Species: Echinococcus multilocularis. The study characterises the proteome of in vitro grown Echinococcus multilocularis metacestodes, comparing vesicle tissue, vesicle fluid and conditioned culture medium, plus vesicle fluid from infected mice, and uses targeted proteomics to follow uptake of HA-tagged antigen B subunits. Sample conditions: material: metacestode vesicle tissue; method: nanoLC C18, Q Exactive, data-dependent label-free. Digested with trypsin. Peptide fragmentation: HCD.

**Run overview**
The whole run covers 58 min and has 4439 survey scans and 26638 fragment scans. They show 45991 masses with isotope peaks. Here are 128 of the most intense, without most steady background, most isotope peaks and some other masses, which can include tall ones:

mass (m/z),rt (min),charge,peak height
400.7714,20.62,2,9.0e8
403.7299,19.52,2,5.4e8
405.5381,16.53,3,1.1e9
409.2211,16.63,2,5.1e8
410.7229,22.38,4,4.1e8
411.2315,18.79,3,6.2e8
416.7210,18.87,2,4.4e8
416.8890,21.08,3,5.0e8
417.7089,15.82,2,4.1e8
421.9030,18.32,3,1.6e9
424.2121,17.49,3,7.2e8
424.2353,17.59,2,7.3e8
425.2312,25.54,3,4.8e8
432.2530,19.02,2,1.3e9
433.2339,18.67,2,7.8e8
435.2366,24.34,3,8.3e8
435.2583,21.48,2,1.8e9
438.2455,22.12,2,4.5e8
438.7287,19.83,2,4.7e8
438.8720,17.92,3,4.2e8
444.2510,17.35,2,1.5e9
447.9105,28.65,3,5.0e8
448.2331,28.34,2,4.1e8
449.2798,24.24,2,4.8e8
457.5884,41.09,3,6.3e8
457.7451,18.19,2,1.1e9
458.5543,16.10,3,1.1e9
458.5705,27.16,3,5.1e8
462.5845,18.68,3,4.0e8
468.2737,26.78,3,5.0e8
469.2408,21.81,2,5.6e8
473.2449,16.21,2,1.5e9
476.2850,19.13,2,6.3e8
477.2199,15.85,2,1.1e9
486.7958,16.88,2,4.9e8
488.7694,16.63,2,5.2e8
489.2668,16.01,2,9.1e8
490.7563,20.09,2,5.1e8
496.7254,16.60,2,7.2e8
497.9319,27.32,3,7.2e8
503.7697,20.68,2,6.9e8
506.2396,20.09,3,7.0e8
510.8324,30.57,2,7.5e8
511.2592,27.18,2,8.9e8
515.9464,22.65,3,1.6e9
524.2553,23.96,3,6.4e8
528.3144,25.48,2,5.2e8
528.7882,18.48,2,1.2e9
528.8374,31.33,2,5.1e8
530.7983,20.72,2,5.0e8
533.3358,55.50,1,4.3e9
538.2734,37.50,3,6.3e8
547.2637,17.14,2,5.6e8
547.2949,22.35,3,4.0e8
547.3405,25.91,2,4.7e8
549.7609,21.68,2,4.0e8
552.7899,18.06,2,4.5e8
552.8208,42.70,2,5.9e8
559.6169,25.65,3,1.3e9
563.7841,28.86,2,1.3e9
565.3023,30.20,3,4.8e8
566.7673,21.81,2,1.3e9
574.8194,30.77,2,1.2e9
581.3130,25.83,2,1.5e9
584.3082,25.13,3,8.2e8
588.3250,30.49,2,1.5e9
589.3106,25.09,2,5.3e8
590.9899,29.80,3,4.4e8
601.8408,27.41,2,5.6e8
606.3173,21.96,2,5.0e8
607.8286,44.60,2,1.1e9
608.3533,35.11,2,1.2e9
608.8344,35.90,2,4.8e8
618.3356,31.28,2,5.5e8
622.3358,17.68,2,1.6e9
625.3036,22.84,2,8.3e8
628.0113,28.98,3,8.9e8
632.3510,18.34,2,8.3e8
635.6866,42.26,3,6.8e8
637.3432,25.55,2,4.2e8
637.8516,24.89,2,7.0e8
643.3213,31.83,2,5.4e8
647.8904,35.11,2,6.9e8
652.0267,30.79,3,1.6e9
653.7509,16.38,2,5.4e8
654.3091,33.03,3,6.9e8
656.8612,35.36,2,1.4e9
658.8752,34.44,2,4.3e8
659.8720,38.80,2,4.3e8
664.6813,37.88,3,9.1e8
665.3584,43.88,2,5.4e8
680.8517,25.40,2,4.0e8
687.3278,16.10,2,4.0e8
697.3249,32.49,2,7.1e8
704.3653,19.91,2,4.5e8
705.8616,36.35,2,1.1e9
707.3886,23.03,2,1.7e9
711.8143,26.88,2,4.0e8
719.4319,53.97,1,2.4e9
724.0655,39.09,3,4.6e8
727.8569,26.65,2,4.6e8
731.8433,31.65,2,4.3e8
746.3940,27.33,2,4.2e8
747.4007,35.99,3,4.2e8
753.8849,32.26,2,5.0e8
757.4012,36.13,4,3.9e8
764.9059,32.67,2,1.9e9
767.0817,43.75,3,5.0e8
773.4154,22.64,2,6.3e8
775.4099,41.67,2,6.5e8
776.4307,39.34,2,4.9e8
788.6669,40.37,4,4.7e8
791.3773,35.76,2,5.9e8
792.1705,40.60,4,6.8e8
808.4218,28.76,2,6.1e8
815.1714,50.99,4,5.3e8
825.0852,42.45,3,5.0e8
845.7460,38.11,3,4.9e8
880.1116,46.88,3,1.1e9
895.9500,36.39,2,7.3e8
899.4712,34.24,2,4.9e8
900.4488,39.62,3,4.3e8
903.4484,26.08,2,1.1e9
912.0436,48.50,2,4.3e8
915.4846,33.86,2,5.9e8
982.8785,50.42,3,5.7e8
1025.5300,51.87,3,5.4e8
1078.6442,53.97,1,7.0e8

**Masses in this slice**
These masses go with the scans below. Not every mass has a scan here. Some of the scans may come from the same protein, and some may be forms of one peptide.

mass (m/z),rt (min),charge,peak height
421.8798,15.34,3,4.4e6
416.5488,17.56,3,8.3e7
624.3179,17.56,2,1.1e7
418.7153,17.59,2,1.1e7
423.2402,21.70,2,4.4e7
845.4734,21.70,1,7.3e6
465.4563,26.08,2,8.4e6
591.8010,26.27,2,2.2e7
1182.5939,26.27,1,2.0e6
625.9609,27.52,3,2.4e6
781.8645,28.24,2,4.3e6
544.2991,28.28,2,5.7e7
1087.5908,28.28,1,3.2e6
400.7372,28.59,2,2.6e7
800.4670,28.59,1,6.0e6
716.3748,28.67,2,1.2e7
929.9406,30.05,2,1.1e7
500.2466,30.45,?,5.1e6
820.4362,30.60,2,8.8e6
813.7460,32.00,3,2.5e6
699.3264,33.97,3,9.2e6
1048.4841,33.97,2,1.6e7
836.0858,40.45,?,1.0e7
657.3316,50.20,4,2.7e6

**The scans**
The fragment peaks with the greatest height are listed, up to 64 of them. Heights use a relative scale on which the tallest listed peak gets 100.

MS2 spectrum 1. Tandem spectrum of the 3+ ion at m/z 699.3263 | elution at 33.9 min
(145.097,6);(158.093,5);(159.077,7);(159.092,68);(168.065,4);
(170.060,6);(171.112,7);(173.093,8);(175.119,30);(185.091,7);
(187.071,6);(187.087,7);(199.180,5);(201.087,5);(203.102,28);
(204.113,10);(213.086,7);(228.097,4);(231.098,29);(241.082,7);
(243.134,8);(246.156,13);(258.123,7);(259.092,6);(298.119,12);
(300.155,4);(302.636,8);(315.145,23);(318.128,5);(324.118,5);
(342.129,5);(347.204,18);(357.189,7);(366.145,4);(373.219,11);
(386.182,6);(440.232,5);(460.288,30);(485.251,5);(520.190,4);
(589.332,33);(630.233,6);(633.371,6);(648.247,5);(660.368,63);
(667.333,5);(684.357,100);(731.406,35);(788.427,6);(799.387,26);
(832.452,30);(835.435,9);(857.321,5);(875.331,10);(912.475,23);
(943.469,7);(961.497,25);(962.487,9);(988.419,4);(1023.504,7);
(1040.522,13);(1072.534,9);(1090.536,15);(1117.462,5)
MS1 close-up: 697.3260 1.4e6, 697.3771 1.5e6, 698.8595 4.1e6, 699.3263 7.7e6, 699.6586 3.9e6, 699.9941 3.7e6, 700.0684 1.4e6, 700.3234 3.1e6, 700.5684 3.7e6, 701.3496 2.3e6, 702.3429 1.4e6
Putative peptide: TESSDGATGSLEETAAEITAR, 99%
Source protein: Dehydrogenase:reductase SDR family (EmuJ_000410100, A0A068XWW4)
Assigned peaks: y6 = 660.368; y7 = 731.406; y5 = 589.332; y1 = 175.119; y8 = 832.452; y4 = 460.288; b2 = 231.098; a2 = 203.102; y9 = 961.497; y3 = 347.204; y10 = 1090.536; y2 = 246.156; b10-H2O = 875.331; y10-H2O = 1072.534; int(LE) = 243.134; int(AT) = 173.093; int(TG) = 159.077; b2-H2O = 213.086; int(EE-H2O) = 241.082; int(AT-CO) = 145.097; b7-H2O = 630.233; int(EE) = 259.092; int(AE) = 201.087; b12-H2O = 1117.462; b7 = 648.247; y1-NH3 = 158.093; b3 = 318.128; b11-H2O = 988.419; b5 = 520.190

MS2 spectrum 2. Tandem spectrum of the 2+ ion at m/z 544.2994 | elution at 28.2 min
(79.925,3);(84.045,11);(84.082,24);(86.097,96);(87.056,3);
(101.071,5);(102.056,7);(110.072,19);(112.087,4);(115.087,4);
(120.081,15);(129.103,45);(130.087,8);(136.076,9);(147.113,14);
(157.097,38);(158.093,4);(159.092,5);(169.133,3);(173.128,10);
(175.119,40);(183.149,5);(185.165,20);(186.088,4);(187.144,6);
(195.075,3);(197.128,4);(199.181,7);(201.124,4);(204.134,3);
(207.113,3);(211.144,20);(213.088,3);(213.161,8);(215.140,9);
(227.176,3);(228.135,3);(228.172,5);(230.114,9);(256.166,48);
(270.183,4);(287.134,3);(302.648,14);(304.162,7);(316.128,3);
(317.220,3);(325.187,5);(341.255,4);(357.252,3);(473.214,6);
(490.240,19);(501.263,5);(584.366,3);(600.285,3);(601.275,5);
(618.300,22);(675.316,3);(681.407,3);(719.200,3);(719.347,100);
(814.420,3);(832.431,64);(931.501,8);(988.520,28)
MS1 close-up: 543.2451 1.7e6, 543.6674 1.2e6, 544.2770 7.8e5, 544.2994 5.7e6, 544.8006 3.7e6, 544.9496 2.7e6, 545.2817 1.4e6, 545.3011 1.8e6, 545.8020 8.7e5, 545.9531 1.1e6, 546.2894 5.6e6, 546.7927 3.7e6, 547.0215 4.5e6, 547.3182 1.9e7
Putative peptide: VGVITQWER, 99%
Source protein: 40S ribosomal protein S4 (A0A068Y6Z3)
Assigned peaks: y5 = 719.347; imm. L/I = 86.097; y6 = 832.431; b3 = 256.166; a2 = 129.103; y1 = 175.119; b2 = 157.097; y8 = 988.520; y4 = 618.300; int(VI-CO) = 185.165; y3 = 490.240; imm. E-H2O = 84.045; int(TQ) = 230.114; int(IT) = 215.140; y7 = 931.501; int(VI) = 213.161; y2 = 304.162; imm. E = 102.056; y3-NH3 = 473.214; int(IT-CO) = 187.144; imm. Q = 101.071; y4-NH3 = 601.275; imm. W = 159.092; a3 = 228.172; int(GVI) = 270.183; imm. R-NH3 = 112.087; y1-NH3 = 158.093; int(IT-H2O) = 197.128; y6-H2O = 814.420; y2-NH3 = 287.134; int(WE) = 316.128; y4-H2O = 600.285

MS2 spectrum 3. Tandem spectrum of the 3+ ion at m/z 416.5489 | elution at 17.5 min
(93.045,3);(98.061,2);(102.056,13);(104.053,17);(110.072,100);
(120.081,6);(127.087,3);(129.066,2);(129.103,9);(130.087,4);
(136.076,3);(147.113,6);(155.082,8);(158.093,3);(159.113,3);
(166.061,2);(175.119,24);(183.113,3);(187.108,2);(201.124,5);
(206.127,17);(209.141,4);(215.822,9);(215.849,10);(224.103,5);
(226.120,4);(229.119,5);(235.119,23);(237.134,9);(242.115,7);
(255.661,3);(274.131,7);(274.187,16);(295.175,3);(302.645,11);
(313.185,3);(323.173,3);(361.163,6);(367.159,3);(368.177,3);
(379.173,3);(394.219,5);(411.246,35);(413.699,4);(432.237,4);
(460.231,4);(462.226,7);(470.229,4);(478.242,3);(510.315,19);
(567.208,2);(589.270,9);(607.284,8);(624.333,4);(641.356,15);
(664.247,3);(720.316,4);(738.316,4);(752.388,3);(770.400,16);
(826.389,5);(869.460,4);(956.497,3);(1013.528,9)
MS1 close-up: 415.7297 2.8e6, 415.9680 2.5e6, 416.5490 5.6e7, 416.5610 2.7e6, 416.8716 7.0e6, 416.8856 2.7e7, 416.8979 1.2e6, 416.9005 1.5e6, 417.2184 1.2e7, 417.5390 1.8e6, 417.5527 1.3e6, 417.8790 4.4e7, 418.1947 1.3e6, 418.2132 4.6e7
Putative peptide: HPGSVEMVHVR, 99%
Source protein: 40S ribosomal protein S4 (A0A068Y6Z3)
Assigned peaks: imm. H = 110.072; y3 = 411.246; y1 = 175.119; b2 = 235.119; y4 = 510.315; imm. M = 104.053; y3^2 = 206.127; y2 = 274.187; y6 = 770.400; y5 = 641.356; imm. E = 102.056; y9 = 1013.528; b6-H2O = 589.270; int(VH) = 237.134; int(PG) = 155.082; b6 = 607.284; b3-H2O = 274.131; int(PGS) = 242.115; b4-H2O = 361.163; int(PGS-H2O) = 224.103; y3-NH3 = 394.219; int(VE) = 229.119; int(VE-CO) = 201.124; y7 = 869.460; b5-H2O = 460.231; int(VH-CO) = 209.141; y5-NH3 = 624.333; b7-H2O = 720.316; y8 = 956.497; y1-NH3 = 158.093; int(PG-CO) = 127.087; b4 = 379.173; int(SV-CO) = 159.113; b5 = 478.242; y6-H2O = 752.388; y4^2 = 255.661; int(MVH) = 368.177; int(SV) = 187.108

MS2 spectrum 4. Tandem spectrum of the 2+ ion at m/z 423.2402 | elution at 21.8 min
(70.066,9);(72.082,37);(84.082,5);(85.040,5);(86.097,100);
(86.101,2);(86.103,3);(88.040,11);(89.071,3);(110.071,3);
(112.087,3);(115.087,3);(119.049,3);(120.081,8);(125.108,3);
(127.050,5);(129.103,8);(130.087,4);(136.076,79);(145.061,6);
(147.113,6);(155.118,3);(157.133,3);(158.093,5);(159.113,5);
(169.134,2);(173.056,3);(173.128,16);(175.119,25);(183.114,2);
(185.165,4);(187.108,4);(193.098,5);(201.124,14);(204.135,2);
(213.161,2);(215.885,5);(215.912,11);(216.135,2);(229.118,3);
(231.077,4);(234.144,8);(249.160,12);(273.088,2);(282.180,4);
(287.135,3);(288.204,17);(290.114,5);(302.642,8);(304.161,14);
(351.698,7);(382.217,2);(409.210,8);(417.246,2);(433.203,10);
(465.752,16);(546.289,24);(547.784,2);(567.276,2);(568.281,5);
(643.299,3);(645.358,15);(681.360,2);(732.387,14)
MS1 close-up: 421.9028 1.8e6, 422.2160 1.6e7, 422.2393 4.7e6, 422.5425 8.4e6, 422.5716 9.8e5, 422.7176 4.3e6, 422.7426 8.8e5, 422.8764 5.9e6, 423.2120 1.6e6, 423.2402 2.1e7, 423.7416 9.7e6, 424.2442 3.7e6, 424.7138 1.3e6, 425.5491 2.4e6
Putative peptide: LSVLEER, 99%
Source protein: 40S ribosomal protein S4 (A0A068Y6Z3)
Assigned peaks: imm. L/I = 86.097; imm. V = 72.082; y1 = 175.119; y4 = 546.289; a2 = 173.128; y5 = 645.358; b2 = 201.124; y6 = 732.387; y2 = 304.161; y3 = 433.203; y1-NH3 = 158.093; int(SV-CO) = 159.113; int(SV) = 187.108; int(VL-CO) = 185.165; b3-H2O = 282.180; y2-NH3 = 287.135; imm. R-NH3 = 112.087; int(VL) = 213.161; b2-H2O = 183.114

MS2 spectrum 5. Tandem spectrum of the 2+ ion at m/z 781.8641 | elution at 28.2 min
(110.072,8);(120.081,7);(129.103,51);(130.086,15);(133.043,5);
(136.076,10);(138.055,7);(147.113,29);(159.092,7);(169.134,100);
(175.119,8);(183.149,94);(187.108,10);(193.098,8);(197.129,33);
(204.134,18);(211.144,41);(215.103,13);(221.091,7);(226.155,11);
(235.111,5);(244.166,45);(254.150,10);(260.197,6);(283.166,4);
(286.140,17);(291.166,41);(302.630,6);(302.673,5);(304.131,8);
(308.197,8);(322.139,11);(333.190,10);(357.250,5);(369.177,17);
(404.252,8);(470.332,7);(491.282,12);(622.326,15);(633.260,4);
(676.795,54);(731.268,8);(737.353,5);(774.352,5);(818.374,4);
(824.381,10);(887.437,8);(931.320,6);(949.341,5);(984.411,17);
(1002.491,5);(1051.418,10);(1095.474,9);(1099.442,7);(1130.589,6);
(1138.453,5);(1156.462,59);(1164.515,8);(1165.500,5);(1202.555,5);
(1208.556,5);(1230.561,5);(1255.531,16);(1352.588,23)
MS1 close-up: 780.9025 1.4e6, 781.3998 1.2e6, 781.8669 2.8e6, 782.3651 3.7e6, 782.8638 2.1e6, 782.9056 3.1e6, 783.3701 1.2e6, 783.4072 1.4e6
Putative peptide: DVAILGC(cam)NHTFC(cam)R, 75% or MQNGSDPREGSLSGK, 10%
Source protein: RING finger and transmembrane domain containing protein (EmuJ_000768700, A0A068Y5P8), if the peptide is right
Assigned peaks (first sequence): b3 = 286.140; b2 = 215.103; y8 = 1051.418; a2 = 187.108; y1 = 175.119; imm. H = 110.072; imm. F = 120.081; imm. C(cam) = 133.043

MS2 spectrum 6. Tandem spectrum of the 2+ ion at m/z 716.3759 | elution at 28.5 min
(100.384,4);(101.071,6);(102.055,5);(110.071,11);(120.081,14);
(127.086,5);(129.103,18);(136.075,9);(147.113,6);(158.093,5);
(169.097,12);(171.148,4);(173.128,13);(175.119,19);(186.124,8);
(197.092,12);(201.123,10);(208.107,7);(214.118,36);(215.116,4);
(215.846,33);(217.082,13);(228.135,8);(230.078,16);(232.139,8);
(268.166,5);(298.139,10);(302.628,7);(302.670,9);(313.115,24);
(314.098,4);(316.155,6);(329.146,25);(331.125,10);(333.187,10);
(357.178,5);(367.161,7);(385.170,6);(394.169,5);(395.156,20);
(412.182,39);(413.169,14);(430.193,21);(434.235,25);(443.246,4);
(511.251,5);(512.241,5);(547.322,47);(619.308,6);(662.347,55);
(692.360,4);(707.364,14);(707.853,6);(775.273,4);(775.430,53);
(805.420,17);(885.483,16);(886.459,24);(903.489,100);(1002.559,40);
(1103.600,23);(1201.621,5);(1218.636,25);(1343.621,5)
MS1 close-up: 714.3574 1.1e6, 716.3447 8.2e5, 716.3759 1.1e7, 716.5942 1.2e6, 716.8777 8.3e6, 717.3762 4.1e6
Putative peptide: VNDTVQIDLTTGR, 99%
Source protein: 40S ribosomal protein S4 (A0A068Y6Z3)
Assigned peaks: y8 = 903.489; y6 = 662.347; y7 = 775.430; y5 = 547.322; y9 = 1002.559; b4-H2O = 412.182; b2 = 214.118; y4 = 434.235; y11 = 1218.636; b3 = 329.146; int(NDT-H2O) = 313.115; y8-NH3 = 886.459; y10 = 1103.600; b4 = 430.193; y1 = 175.119; y8-H2O = 885.483; int(ND) = 230.078; precursor-H2O^2 = 707.364; b4-NH3 = 413.169; int(DT) = 217.082; int(TV-CO) = 173.128; b2-NH3 = 197.092; int(NDT) = 331.125; y3 = 333.187; int(TV) = 201.123; a2 = 186.124; int(VQ) = 228.135; y2 = 232.139; imm. Q = 101.071; int(QID) = 357.178; y1-NH3 = 158.093; b5-H2O = 511.251; b5-NH3 = 512.241; y2-NH3 = 215.116; y8-H2O^2 = 443.246

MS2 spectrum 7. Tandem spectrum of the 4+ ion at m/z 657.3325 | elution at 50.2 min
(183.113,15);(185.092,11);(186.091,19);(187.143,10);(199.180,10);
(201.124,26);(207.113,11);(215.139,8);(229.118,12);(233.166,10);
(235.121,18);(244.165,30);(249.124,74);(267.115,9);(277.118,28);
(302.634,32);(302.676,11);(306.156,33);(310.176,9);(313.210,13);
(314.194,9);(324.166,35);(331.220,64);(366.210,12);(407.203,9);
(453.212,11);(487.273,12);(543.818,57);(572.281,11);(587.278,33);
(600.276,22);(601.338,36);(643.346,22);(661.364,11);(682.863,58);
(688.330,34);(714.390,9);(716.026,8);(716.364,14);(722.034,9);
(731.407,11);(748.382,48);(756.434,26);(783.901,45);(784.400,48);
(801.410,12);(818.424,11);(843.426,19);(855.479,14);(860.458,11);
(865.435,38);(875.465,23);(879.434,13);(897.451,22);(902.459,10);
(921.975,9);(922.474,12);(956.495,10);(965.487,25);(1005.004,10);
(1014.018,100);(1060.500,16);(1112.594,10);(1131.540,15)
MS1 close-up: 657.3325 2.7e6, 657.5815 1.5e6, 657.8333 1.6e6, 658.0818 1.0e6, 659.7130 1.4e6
Putative peptide: FESVHPSIYAMYDLIEALTDRR, 99%
Source protein: Gtpase-activating protein centaurin gamma (A0A0S4MID1)
Assigned peaks: y17^2 = 1014.018; a2 = 249.124; y2 = 331.220; y11^2 = 682.863; y9^2 = 543.818; y13^2 M+1 = 784.400; y12^2 = 748.382; y13^2 = 783.901; y14^2 = 865.435; y10^2 = 601.338; int(SVH) = 324.166; int(SVH-H2O) = 306.156; b2 = 277.118; int(SI) = 201.124; y16^2 = 965.487; b5 = 600.276; y5-NH3 = 643.346; b8 = 897.451; y7-NH3 = 843.426; int(HP) = 235.121; b9 = 1060.500; int(SI-H2O) = 183.113; b10 = 1131.540; b8-H2O = 879.434; y2-H2O = 313.210; int(DL) = 229.118; y8^2 = 487.273; y15^2 M+1 = 922.474; y6^2 = 366.210; a5 = 572.281; int(PS) = 185.092; int(ESVH) = 453.212; y6 = 731.407; y7 = 860.458; y16-H2O^2 = 956.495; y17-H2O^2 = 1005.004; int(LT-CO) = 187.143; y18^3 = 722.034; y2-NH3 = 314.194; y15^2 = 921.975; y6-NH3 = 714.390; int(LT) = 215.139

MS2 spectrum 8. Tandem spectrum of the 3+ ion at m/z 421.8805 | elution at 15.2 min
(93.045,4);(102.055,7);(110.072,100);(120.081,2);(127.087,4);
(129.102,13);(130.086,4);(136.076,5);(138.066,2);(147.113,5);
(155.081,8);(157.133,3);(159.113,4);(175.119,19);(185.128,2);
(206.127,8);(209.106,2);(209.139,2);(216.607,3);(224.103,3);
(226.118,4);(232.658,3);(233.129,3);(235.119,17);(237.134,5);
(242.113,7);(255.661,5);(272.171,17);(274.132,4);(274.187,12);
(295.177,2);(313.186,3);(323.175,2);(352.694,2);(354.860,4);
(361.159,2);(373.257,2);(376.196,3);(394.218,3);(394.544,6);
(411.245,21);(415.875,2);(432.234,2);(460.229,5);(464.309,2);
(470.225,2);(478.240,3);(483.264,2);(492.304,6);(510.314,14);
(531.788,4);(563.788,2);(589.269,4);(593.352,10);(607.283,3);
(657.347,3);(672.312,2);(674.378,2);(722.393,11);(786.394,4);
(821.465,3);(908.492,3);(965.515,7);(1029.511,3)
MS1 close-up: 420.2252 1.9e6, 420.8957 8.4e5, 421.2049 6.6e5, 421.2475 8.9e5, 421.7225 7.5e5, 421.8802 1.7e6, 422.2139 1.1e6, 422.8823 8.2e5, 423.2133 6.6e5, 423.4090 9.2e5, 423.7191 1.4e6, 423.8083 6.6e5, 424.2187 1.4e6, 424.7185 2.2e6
Relative to scan 3, this peptide measures about 15.99 Da heavier. Recurring here: that scan's b5, b6, y1, y2, y3, y3^2, y4 and y4^2. Shifted by that mass: scan 3's y5 to 657.347, y6 to 786.394, y9 to 1029.511.
Putative peptide: HPGSVEM(ox)VHVR, 99%
Source protein: 40S ribosomal protein S4 (A0A068Y6Z3)
Assigned peaks: imm. H = 110.072; y3 = 411.245; y1 = 175.119; b2 = 235.119; y4 = 510.314; y2 = 274.187; y6-CH4SO = 722.393; y5-CH4SO = 593.352; y3^2 = 206.127; int(PG) = 155.081; imm. E = 102.055; int(PGS) = 242.113; y9-CH4SO = 965.515; y4-H2O = 492.304; b5-H2O = 460.229; y4^2 = 255.661; int(VH) = 237.134; b3-H2O = 274.132; b6-H2O = 589.269; y10-CH4SO^2 = 531.788; int(PG-CO) = 127.087; y6 = 786.394; y3-NH3 = 394.218; b6 = 607.283; b5 = 478.240; y7-CH4SO = 821.465; int(PGS-H2O) = 224.103; y5 = 657.347; y8-CH4SO = 908.492; y10^3 = 376.196; y9 = 1029.511; b4-H2O = 361.159; precursor-H2O^3 = 415.875; y10^2 = 563.788; int(VH-CO) = 209.139; int(PGSVE) = 470.225

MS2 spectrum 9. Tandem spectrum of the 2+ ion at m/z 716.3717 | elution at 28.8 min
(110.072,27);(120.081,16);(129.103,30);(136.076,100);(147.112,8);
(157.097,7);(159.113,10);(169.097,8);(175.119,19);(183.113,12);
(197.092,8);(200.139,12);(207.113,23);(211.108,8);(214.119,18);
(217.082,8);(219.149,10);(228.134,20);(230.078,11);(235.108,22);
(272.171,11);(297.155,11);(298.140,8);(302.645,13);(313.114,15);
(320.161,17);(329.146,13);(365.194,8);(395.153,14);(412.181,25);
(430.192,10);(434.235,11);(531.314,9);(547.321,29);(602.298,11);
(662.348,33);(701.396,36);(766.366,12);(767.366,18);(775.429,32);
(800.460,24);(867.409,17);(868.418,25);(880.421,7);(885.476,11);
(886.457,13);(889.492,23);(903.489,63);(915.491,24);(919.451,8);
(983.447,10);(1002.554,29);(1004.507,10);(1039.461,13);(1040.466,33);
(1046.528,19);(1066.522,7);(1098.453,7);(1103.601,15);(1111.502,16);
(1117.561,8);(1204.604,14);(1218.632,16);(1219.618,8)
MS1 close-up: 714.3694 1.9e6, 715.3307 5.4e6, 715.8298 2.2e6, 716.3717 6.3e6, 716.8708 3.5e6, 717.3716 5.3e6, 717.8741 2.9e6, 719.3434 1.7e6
The same precursor as scan 6 and at about the same time. Recurring here: that scan's y4, y5, y6, y7, y8, y9, y10 and y11.
Putative peptide: VNDTVQIDLTTGR, 90%
Source protein: 40S ribosomal protein S4 (A0A068Y6Z3)
Assigned peaks: y8 = 903.489; y6 = 662.348; y7 = 775.429; y9 = 1002.554; y5 = 547.321; b4-H2O = 412.181; y1 = 175.119; b2 = 214.119; b8-H2O = 867.409; y11 = 1218.632; y10 = 1103.601; b3 = 329.146; y8-NH3 = 886.457; y4 = 434.235; y8-H2O = 885.476; b4 = 430.192; b2-NH3 = 197.092

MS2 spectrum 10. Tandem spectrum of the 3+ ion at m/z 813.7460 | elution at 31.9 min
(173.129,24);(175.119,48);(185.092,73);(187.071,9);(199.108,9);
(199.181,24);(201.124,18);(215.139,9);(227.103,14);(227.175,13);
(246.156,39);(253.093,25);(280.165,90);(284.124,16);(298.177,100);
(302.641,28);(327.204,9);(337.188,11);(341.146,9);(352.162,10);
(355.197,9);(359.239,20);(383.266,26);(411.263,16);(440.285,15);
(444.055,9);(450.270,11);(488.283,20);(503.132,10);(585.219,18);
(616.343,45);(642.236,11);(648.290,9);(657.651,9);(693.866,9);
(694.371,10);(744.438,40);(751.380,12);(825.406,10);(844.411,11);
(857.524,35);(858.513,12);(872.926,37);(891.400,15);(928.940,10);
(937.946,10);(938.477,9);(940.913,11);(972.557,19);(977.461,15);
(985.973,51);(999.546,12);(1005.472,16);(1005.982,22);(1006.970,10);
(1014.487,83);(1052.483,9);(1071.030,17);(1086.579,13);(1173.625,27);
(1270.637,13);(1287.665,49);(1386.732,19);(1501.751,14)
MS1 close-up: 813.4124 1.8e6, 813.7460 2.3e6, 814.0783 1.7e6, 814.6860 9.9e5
Putative peptide: PSLLGPEGGEDVNSNDIKQEIAR picked at isotope +1, 99%
Source protein: Gtpase-activating protein centaurin gamma (A0A0S4MID1)
Assigned peaks: b3 = 298.177; b3-H2O = 280.165; y19^2 = 1014.487; b2 = 185.092; y18^2 = 985.973; y11 = 1287.665; y1 = 175.119; y5 = 616.343; y6 = 744.438; y2 = 246.156; y16^2 = 872.926; y7 = 857.524; y10 = 1173.625; a4 = 383.266; int(LL-CO) = 199.181; int(SL-CO) = 173.129; y19-NH3^2 = 1005.982; y4 = 488.283; y3 = 359.239; y12 = 1386.732; y8 = 972.557; int(PEGGED) = 585.219; int(SL) = 201.124; y20^2 = 1071.030; int(GPE) = 284.124; y19-H2O^2 = 1005.472; b4 = 411.263; y18-NH3^2 = 977.461; int(PE) = 227.103; y13 = 1501.751; y9 = 1086.579; y11-NH3 = 1270.637; int(LL) = 227.175; y13^2 = 751.380; y15^2 = 844.411; b5-H2O = 450.270; y17-NH3^2 = 928.940; b7 = 694.371; int(PE-CO) = 199.108; int(GPEG) = 341.146; y12^2 = 693.866; b11 = 1052.483; int(EG) = 187.071

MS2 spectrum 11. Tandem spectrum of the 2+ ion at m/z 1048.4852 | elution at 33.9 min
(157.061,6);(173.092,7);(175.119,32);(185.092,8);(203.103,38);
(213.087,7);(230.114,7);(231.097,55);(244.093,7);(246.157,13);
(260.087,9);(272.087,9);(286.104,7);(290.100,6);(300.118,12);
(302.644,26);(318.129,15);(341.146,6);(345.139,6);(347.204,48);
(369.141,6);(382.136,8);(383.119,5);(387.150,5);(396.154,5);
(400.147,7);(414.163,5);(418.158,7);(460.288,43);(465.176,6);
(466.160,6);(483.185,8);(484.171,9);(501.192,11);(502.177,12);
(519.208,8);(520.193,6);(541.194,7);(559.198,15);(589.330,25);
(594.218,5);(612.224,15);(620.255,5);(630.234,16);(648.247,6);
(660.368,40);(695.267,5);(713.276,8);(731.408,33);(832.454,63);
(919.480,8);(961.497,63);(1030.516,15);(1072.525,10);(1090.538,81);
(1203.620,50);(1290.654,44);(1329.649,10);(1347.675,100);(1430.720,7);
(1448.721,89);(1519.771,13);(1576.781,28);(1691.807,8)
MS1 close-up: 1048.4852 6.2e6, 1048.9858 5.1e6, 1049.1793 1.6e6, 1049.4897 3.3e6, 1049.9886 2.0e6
The same neutral mass as scan 1, in a different charge state and at about the same time. Recurring here: scan 1's y3, y4, y5, y6, y7, y8, y9 and y10.
Putative peptide: TESSDGATGSLEETAAEITAR, 99%
Source protein: Dehydrogenase:reductase SDR family (EmuJ_000410100, A0A068XWW4)
Assigned peaks: y13 = 1347.675; y14 = 1448.721; y10 = 1090.538; y8 = 832.454; y9 = 961.497; b2 = 231.097; y11 = 1203.620; y3 = 347.204; y12 = 1290.654; y4 = 460.288; y6 = 660.368; a2 = 203.103; y7 = 731.408; y1 = 175.119; y16 = 1576.781; y5 = 589.330; b7-H2O = 630.234; b3 = 318.129; b6-H2O = 559.198; y2 = 246.157; y15 = 1519.771; b3-H2O = 300.118; b5-H2O = 502.177; y10-H2O = 1072.525; int(SSD-H2O) = 272.087; int(SDG) = 260.087; y17 = 1691.807; y14-H2O = 1430.720; int(DGA) = 244.093; int(GAT) = 230.114; b2-H2O = 213.087; int(AT) = 173.092; b7 = 648.247; b5 = 520.193; int(DGAT) = 345.139; int(SSD) = 290.100; a7 = 620.255; b4-H2O = 387.150

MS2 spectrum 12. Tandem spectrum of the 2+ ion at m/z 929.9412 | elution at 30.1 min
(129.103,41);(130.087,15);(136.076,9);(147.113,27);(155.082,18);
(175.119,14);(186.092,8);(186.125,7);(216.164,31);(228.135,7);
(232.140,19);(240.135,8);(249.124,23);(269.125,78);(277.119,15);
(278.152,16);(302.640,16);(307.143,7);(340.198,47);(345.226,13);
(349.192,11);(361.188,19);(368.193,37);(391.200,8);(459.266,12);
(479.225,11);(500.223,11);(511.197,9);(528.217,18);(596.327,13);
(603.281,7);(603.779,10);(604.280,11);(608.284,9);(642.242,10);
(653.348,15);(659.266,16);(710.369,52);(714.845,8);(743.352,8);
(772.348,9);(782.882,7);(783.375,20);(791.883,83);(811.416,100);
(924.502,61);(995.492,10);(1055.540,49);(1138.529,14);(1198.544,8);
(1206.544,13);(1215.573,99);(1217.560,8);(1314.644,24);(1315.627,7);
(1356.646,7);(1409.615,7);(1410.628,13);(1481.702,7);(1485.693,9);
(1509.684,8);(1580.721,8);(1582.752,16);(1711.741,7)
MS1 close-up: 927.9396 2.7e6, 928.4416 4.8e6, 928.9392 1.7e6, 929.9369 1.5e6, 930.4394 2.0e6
Putative peptide: FEPGNVC(cam)MITGGHNLGR, 99%
Source protein: 40S ribosomal protein S4 (A0A068Y6Z3)
Assigned peaks: y8 = 811.416; y11 = 1215.573; y15^2 = 791.883; int(PGN) = 269.125; y9 = 924.502; y7 = 710.369; y10 = 1055.540; int(PGNV) = 368.193; y12 = 1314.644; a2 = 249.124; y15-NH3^2 = 783.375; y2 = 232.140; int(PG) = 155.082; y15 = 1582.752; int(PGNVC(cam)M) = 659.266; b2 = 277.119; y6 = 653.348; y1 = 175.119; y3 = 345.226; y5 = 596.327; y4 = 459.266; y14 = 1485.693; y11^2 = 608.284; y13^2 = 714.845; y11-NH3 = 1198.544; y14^2 = 743.352; y15-H2O^2 = 782.882; int(NL) = 228.135

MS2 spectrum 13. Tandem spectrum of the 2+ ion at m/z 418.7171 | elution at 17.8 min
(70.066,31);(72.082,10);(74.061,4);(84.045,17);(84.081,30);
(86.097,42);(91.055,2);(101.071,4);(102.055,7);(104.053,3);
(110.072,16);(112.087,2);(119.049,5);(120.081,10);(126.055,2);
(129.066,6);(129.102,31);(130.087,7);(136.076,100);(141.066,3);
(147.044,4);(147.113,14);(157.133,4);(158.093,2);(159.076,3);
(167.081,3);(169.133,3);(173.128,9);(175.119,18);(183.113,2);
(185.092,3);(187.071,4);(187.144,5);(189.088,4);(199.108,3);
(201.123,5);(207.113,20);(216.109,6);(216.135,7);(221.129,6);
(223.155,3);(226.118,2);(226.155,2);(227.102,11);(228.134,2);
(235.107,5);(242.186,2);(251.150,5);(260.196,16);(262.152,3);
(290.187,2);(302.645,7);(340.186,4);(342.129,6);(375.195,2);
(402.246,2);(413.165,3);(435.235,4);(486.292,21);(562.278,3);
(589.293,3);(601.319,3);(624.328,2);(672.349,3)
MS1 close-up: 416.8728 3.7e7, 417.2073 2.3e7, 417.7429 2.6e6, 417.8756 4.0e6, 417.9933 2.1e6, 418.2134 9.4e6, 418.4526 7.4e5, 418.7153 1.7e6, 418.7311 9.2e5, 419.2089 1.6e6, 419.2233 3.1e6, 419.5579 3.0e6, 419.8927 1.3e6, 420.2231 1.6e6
Putative peptide: YADPEIK picked at isotope +1, 99%
Source protein: 40S ribosomal protein S4 (A0A068Y6Z3)
Assigned peaks: imm. Y = 136.076; imm. L/I = 86.097; y1-H2O = 129.102; imm. P = 70.066; imm. K-NH3 = 84.081; y4 = 486.292; a2 = 207.113; imm. E-H2O = 84.045; y2 = 260.196; y1 = 147.113; int(PE) = 227.102; y1-NH3 = 130.087; imm. E = 102.055; int(DPE) = 342.129; b2 = 235.107; int(PEI) = 340.186; int(AD) = 187.071; y5 = 601.319; int(AD-CO) = 159.076; int(PE-CO) = 199.108; int(ADPE) = 413.165; y6 = 672.349; y2-H2O = 242.186

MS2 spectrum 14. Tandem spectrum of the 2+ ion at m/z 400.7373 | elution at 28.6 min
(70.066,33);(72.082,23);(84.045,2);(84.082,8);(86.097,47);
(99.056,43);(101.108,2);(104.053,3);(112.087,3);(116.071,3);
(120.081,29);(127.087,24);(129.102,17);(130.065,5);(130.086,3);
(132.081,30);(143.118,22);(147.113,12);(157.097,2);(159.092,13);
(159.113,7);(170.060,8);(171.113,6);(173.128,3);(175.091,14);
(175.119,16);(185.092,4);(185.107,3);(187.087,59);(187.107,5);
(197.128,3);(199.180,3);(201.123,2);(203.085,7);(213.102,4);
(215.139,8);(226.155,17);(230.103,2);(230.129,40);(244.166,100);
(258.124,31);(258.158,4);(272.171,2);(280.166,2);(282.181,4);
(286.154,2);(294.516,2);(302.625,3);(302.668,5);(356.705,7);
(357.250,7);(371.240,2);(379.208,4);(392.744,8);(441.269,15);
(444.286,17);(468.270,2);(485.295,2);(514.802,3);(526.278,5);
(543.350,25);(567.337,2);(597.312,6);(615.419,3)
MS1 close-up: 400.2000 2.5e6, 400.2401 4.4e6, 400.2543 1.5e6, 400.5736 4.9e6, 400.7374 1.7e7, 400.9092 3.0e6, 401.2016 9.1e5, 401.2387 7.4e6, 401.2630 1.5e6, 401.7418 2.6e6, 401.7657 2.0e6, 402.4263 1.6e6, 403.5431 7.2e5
Putative peptide: AWVSLPK, 99%
Source protein: 40S ribosomal protein S4 (A0A068Y6Z3)
Assigned peaks: y2 = 244.166; imm. L/I = 86.097; a2 = 230.129; imm. P = 70.066; b2 = 258.124; y5 = 543.350; imm. V = 72.082; y4 = 444.286; y2-H2O = 226.155; y1-H2O = 129.102; imm. W = 159.092; y1 = 147.113; imm. K-NH3 = 84.082; y3 = 357.250; y6-NH3^2 = 356.705; int(VS-CO) = 159.113; int(VS) = 187.107; int(WV-CO) = 258.158; int(SL-CO) = 173.128; y1-NH3 = 130.086; imm. K = 101.108; int(SL) = 201.123; int(WV) = 286.154

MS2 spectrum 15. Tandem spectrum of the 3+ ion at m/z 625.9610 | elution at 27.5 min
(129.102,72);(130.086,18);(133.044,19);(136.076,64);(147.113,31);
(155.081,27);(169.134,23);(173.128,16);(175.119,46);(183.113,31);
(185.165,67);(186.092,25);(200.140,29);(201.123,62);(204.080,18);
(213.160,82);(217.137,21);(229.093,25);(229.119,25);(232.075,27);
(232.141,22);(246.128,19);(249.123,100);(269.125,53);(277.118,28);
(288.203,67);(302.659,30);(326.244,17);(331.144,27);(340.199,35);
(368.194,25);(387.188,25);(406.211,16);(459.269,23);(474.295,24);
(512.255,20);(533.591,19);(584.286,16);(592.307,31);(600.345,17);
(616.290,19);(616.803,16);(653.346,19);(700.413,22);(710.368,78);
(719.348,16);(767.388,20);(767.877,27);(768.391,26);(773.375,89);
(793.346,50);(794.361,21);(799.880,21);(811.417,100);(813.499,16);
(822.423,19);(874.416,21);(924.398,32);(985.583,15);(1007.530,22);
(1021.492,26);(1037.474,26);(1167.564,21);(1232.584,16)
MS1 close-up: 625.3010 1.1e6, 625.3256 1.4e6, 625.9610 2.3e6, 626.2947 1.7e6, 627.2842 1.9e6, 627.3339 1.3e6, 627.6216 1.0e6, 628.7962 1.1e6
Putative peptide: FEPGNVC(cam)M(ox)ITGGHNLGR picked at isotope +1, 99%
Source protein: 40S ribosomal protein S4 (A0A068Y6Z3)
Assigned peaks: a2 = 249.123; y8 = 811.417; y7 = 710.368; int(PGN) = 269.125; y1 = 175.119; b2 = 277.118; y15-CH4SO^2 = 767.877; int(PGNV) = 368.194; y4 = 459.269; y2 = 232.141; y11-CH4SO = 1167.564; y15^2 = 799.880; y6 = 653.346; y15^3 = 533.591; y11^2 = 616.290; imm. C(cam) = 133.044; y11-CH4SO^2 = 584.286; y8^2 = 406.211

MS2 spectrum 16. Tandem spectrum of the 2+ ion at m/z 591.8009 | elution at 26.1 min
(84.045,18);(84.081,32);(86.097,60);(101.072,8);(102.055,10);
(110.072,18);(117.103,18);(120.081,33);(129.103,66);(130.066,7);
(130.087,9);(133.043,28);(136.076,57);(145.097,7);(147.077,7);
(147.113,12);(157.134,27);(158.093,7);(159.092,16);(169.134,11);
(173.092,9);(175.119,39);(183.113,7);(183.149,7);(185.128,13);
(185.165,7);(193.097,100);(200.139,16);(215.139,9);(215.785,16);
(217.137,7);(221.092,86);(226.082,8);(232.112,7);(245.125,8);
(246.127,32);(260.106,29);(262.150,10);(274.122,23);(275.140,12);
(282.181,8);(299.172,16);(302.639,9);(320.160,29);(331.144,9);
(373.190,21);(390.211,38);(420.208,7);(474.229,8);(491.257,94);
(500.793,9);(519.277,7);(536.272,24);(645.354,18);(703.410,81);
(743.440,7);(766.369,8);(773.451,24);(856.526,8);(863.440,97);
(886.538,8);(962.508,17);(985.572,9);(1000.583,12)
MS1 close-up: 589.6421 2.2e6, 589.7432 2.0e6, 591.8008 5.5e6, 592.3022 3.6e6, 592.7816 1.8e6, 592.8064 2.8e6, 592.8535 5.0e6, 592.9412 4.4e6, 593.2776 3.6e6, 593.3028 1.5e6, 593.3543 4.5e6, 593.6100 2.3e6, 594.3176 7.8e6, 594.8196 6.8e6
Putative peptide: GYVC(cam)LVTGASR, 99%
Source protein: Dehydrogenase:reductase SDR family (EmuJ_000410100, A0A068XWW4)
Assigned peaks: a2 = 193.097; y8 = 863.440; y5 = 491.257; b2 = 221.092; y7 = 703.410; imm. L/I = 86.097; imm. Y = 136.076; y1 = 175.119; y4 = 390.211; int(C(cam)L-CO) = 246.127; int(VC(cam)) = 260.106; b3 = 320.160; imm. C(cam) = 133.043; int(C(cam)L) = 274.122; int(VC(cam)L) = 373.190; y9 = 962.508; y2 = 262.150; y2-NH3 = 245.125; y5-NH3 = 474.229; y1-NH3 = 158.093; int(VC(cam)-CO) = 232.112

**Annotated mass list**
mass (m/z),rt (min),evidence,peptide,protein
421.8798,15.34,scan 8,HPGSVEM(ox)VHVR,40S ribosomal protein S4 (A0A068Y6Z3)
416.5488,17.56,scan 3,HPGSVEMVHVR,40S ribosomal protein S4 (A0A068Y6Z3)
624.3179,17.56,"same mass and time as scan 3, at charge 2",HPGSVEMVHVR,40S ribosomal protein S4 (A0A068Y6Z3)
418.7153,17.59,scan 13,YADPEIK picked at isotope +1,40S ribosomal protein S4 (A0A068Y6Z3)
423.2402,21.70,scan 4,LSVLEER,40S ribosomal protein S4 (A0A068Y6Z3)
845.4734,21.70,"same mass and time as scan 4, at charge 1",LSVLEER,40S ribosomal protein S4 (A0A068Y6Z3)
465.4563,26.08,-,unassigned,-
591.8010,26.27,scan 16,GYVC(cam)LVTGASR,Dehydrogenase:reductase SDR family (A0A068XWW4)
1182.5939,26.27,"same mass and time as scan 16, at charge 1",GYVC(cam)LVTGASR,Dehydrogenase:reductase SDR family (A0A068XWW4)
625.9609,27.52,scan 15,FEPGNVC(cam)M(ox)ITGGHNLGR picked at isotope +1,40S ribosomal protein S4 (A0A068Y6Z3)
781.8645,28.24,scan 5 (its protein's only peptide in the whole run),DVAILGC(cam)NHTFC(cam)R (uncertain),"RING finger and transmembrane domain containing protein (A0A068Y5P8), if the peptide is right (rests on one peptide)"
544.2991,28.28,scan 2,VGVITQWER,40S ribosomal protein S4 (A0A068Y6Z3)
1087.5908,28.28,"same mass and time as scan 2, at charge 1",VGVITQWER,40S ribosomal protein S4 (A0A068Y6Z3)
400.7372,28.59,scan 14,AWVSLPK,40S ribosomal protein S4 (A0A068Y6Z3)
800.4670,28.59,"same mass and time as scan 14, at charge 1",AWVSLPK,40S ribosomal protein S4 (A0A068Y6Z3)
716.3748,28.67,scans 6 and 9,VNDTVQIDLTTGR,40S ribosomal protein S4 (A0A068Y6Z3)
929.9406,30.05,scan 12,FEPGNVC(cam)MITGGHNLGR,40S ribosomal protein S4 (A0A068Y6Z3)
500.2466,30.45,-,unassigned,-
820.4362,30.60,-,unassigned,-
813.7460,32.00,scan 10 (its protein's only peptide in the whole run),PSLLGPEGGEDVNSNDIKQEIAR picked at isotope +1,Gtpase-activating protein centaurin gamma (A0A0S4MID1) (rests on one peptide)
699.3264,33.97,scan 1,TESSDGATGSLEETAAEITAR,Dehydrogenase:reductase SDR family (A0A068XWW4)
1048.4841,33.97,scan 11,TESSDGATGSLEETAAEITAR,Dehydrogenase:reductase SDR family (A0A068XWW4)
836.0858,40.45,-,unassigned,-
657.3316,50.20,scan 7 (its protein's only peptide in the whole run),FESVHPSIYAMYDLIEALTDRR,Gtpase-activating protein centaurin gamma (A0A0S4MID1) (rests on one peptide)

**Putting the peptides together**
- Scans 1, 11 and 16: 2 peptides of Dehydrogenase:reductase SDR family (EmuJ_000410100, A0A068XWW4). These scans cover residues 70-80 and 108-128 of its 412 residues.
- Scans 2, 3, 4, 6, 8, 9, 12, 13, 14 and 15: 7 peptides of 40S ribosomal protein S4 (A0A068Y6Z3). These scans cover residues 150-169, 176-212, 235-241 and 247-253 of its 264 residues.
- Scans 7 and 10: 2 peptides of Gtpase-activating protein centaurin gamma (A0A0S4MID1). These scans cover residues 2-46 of its 423 residues.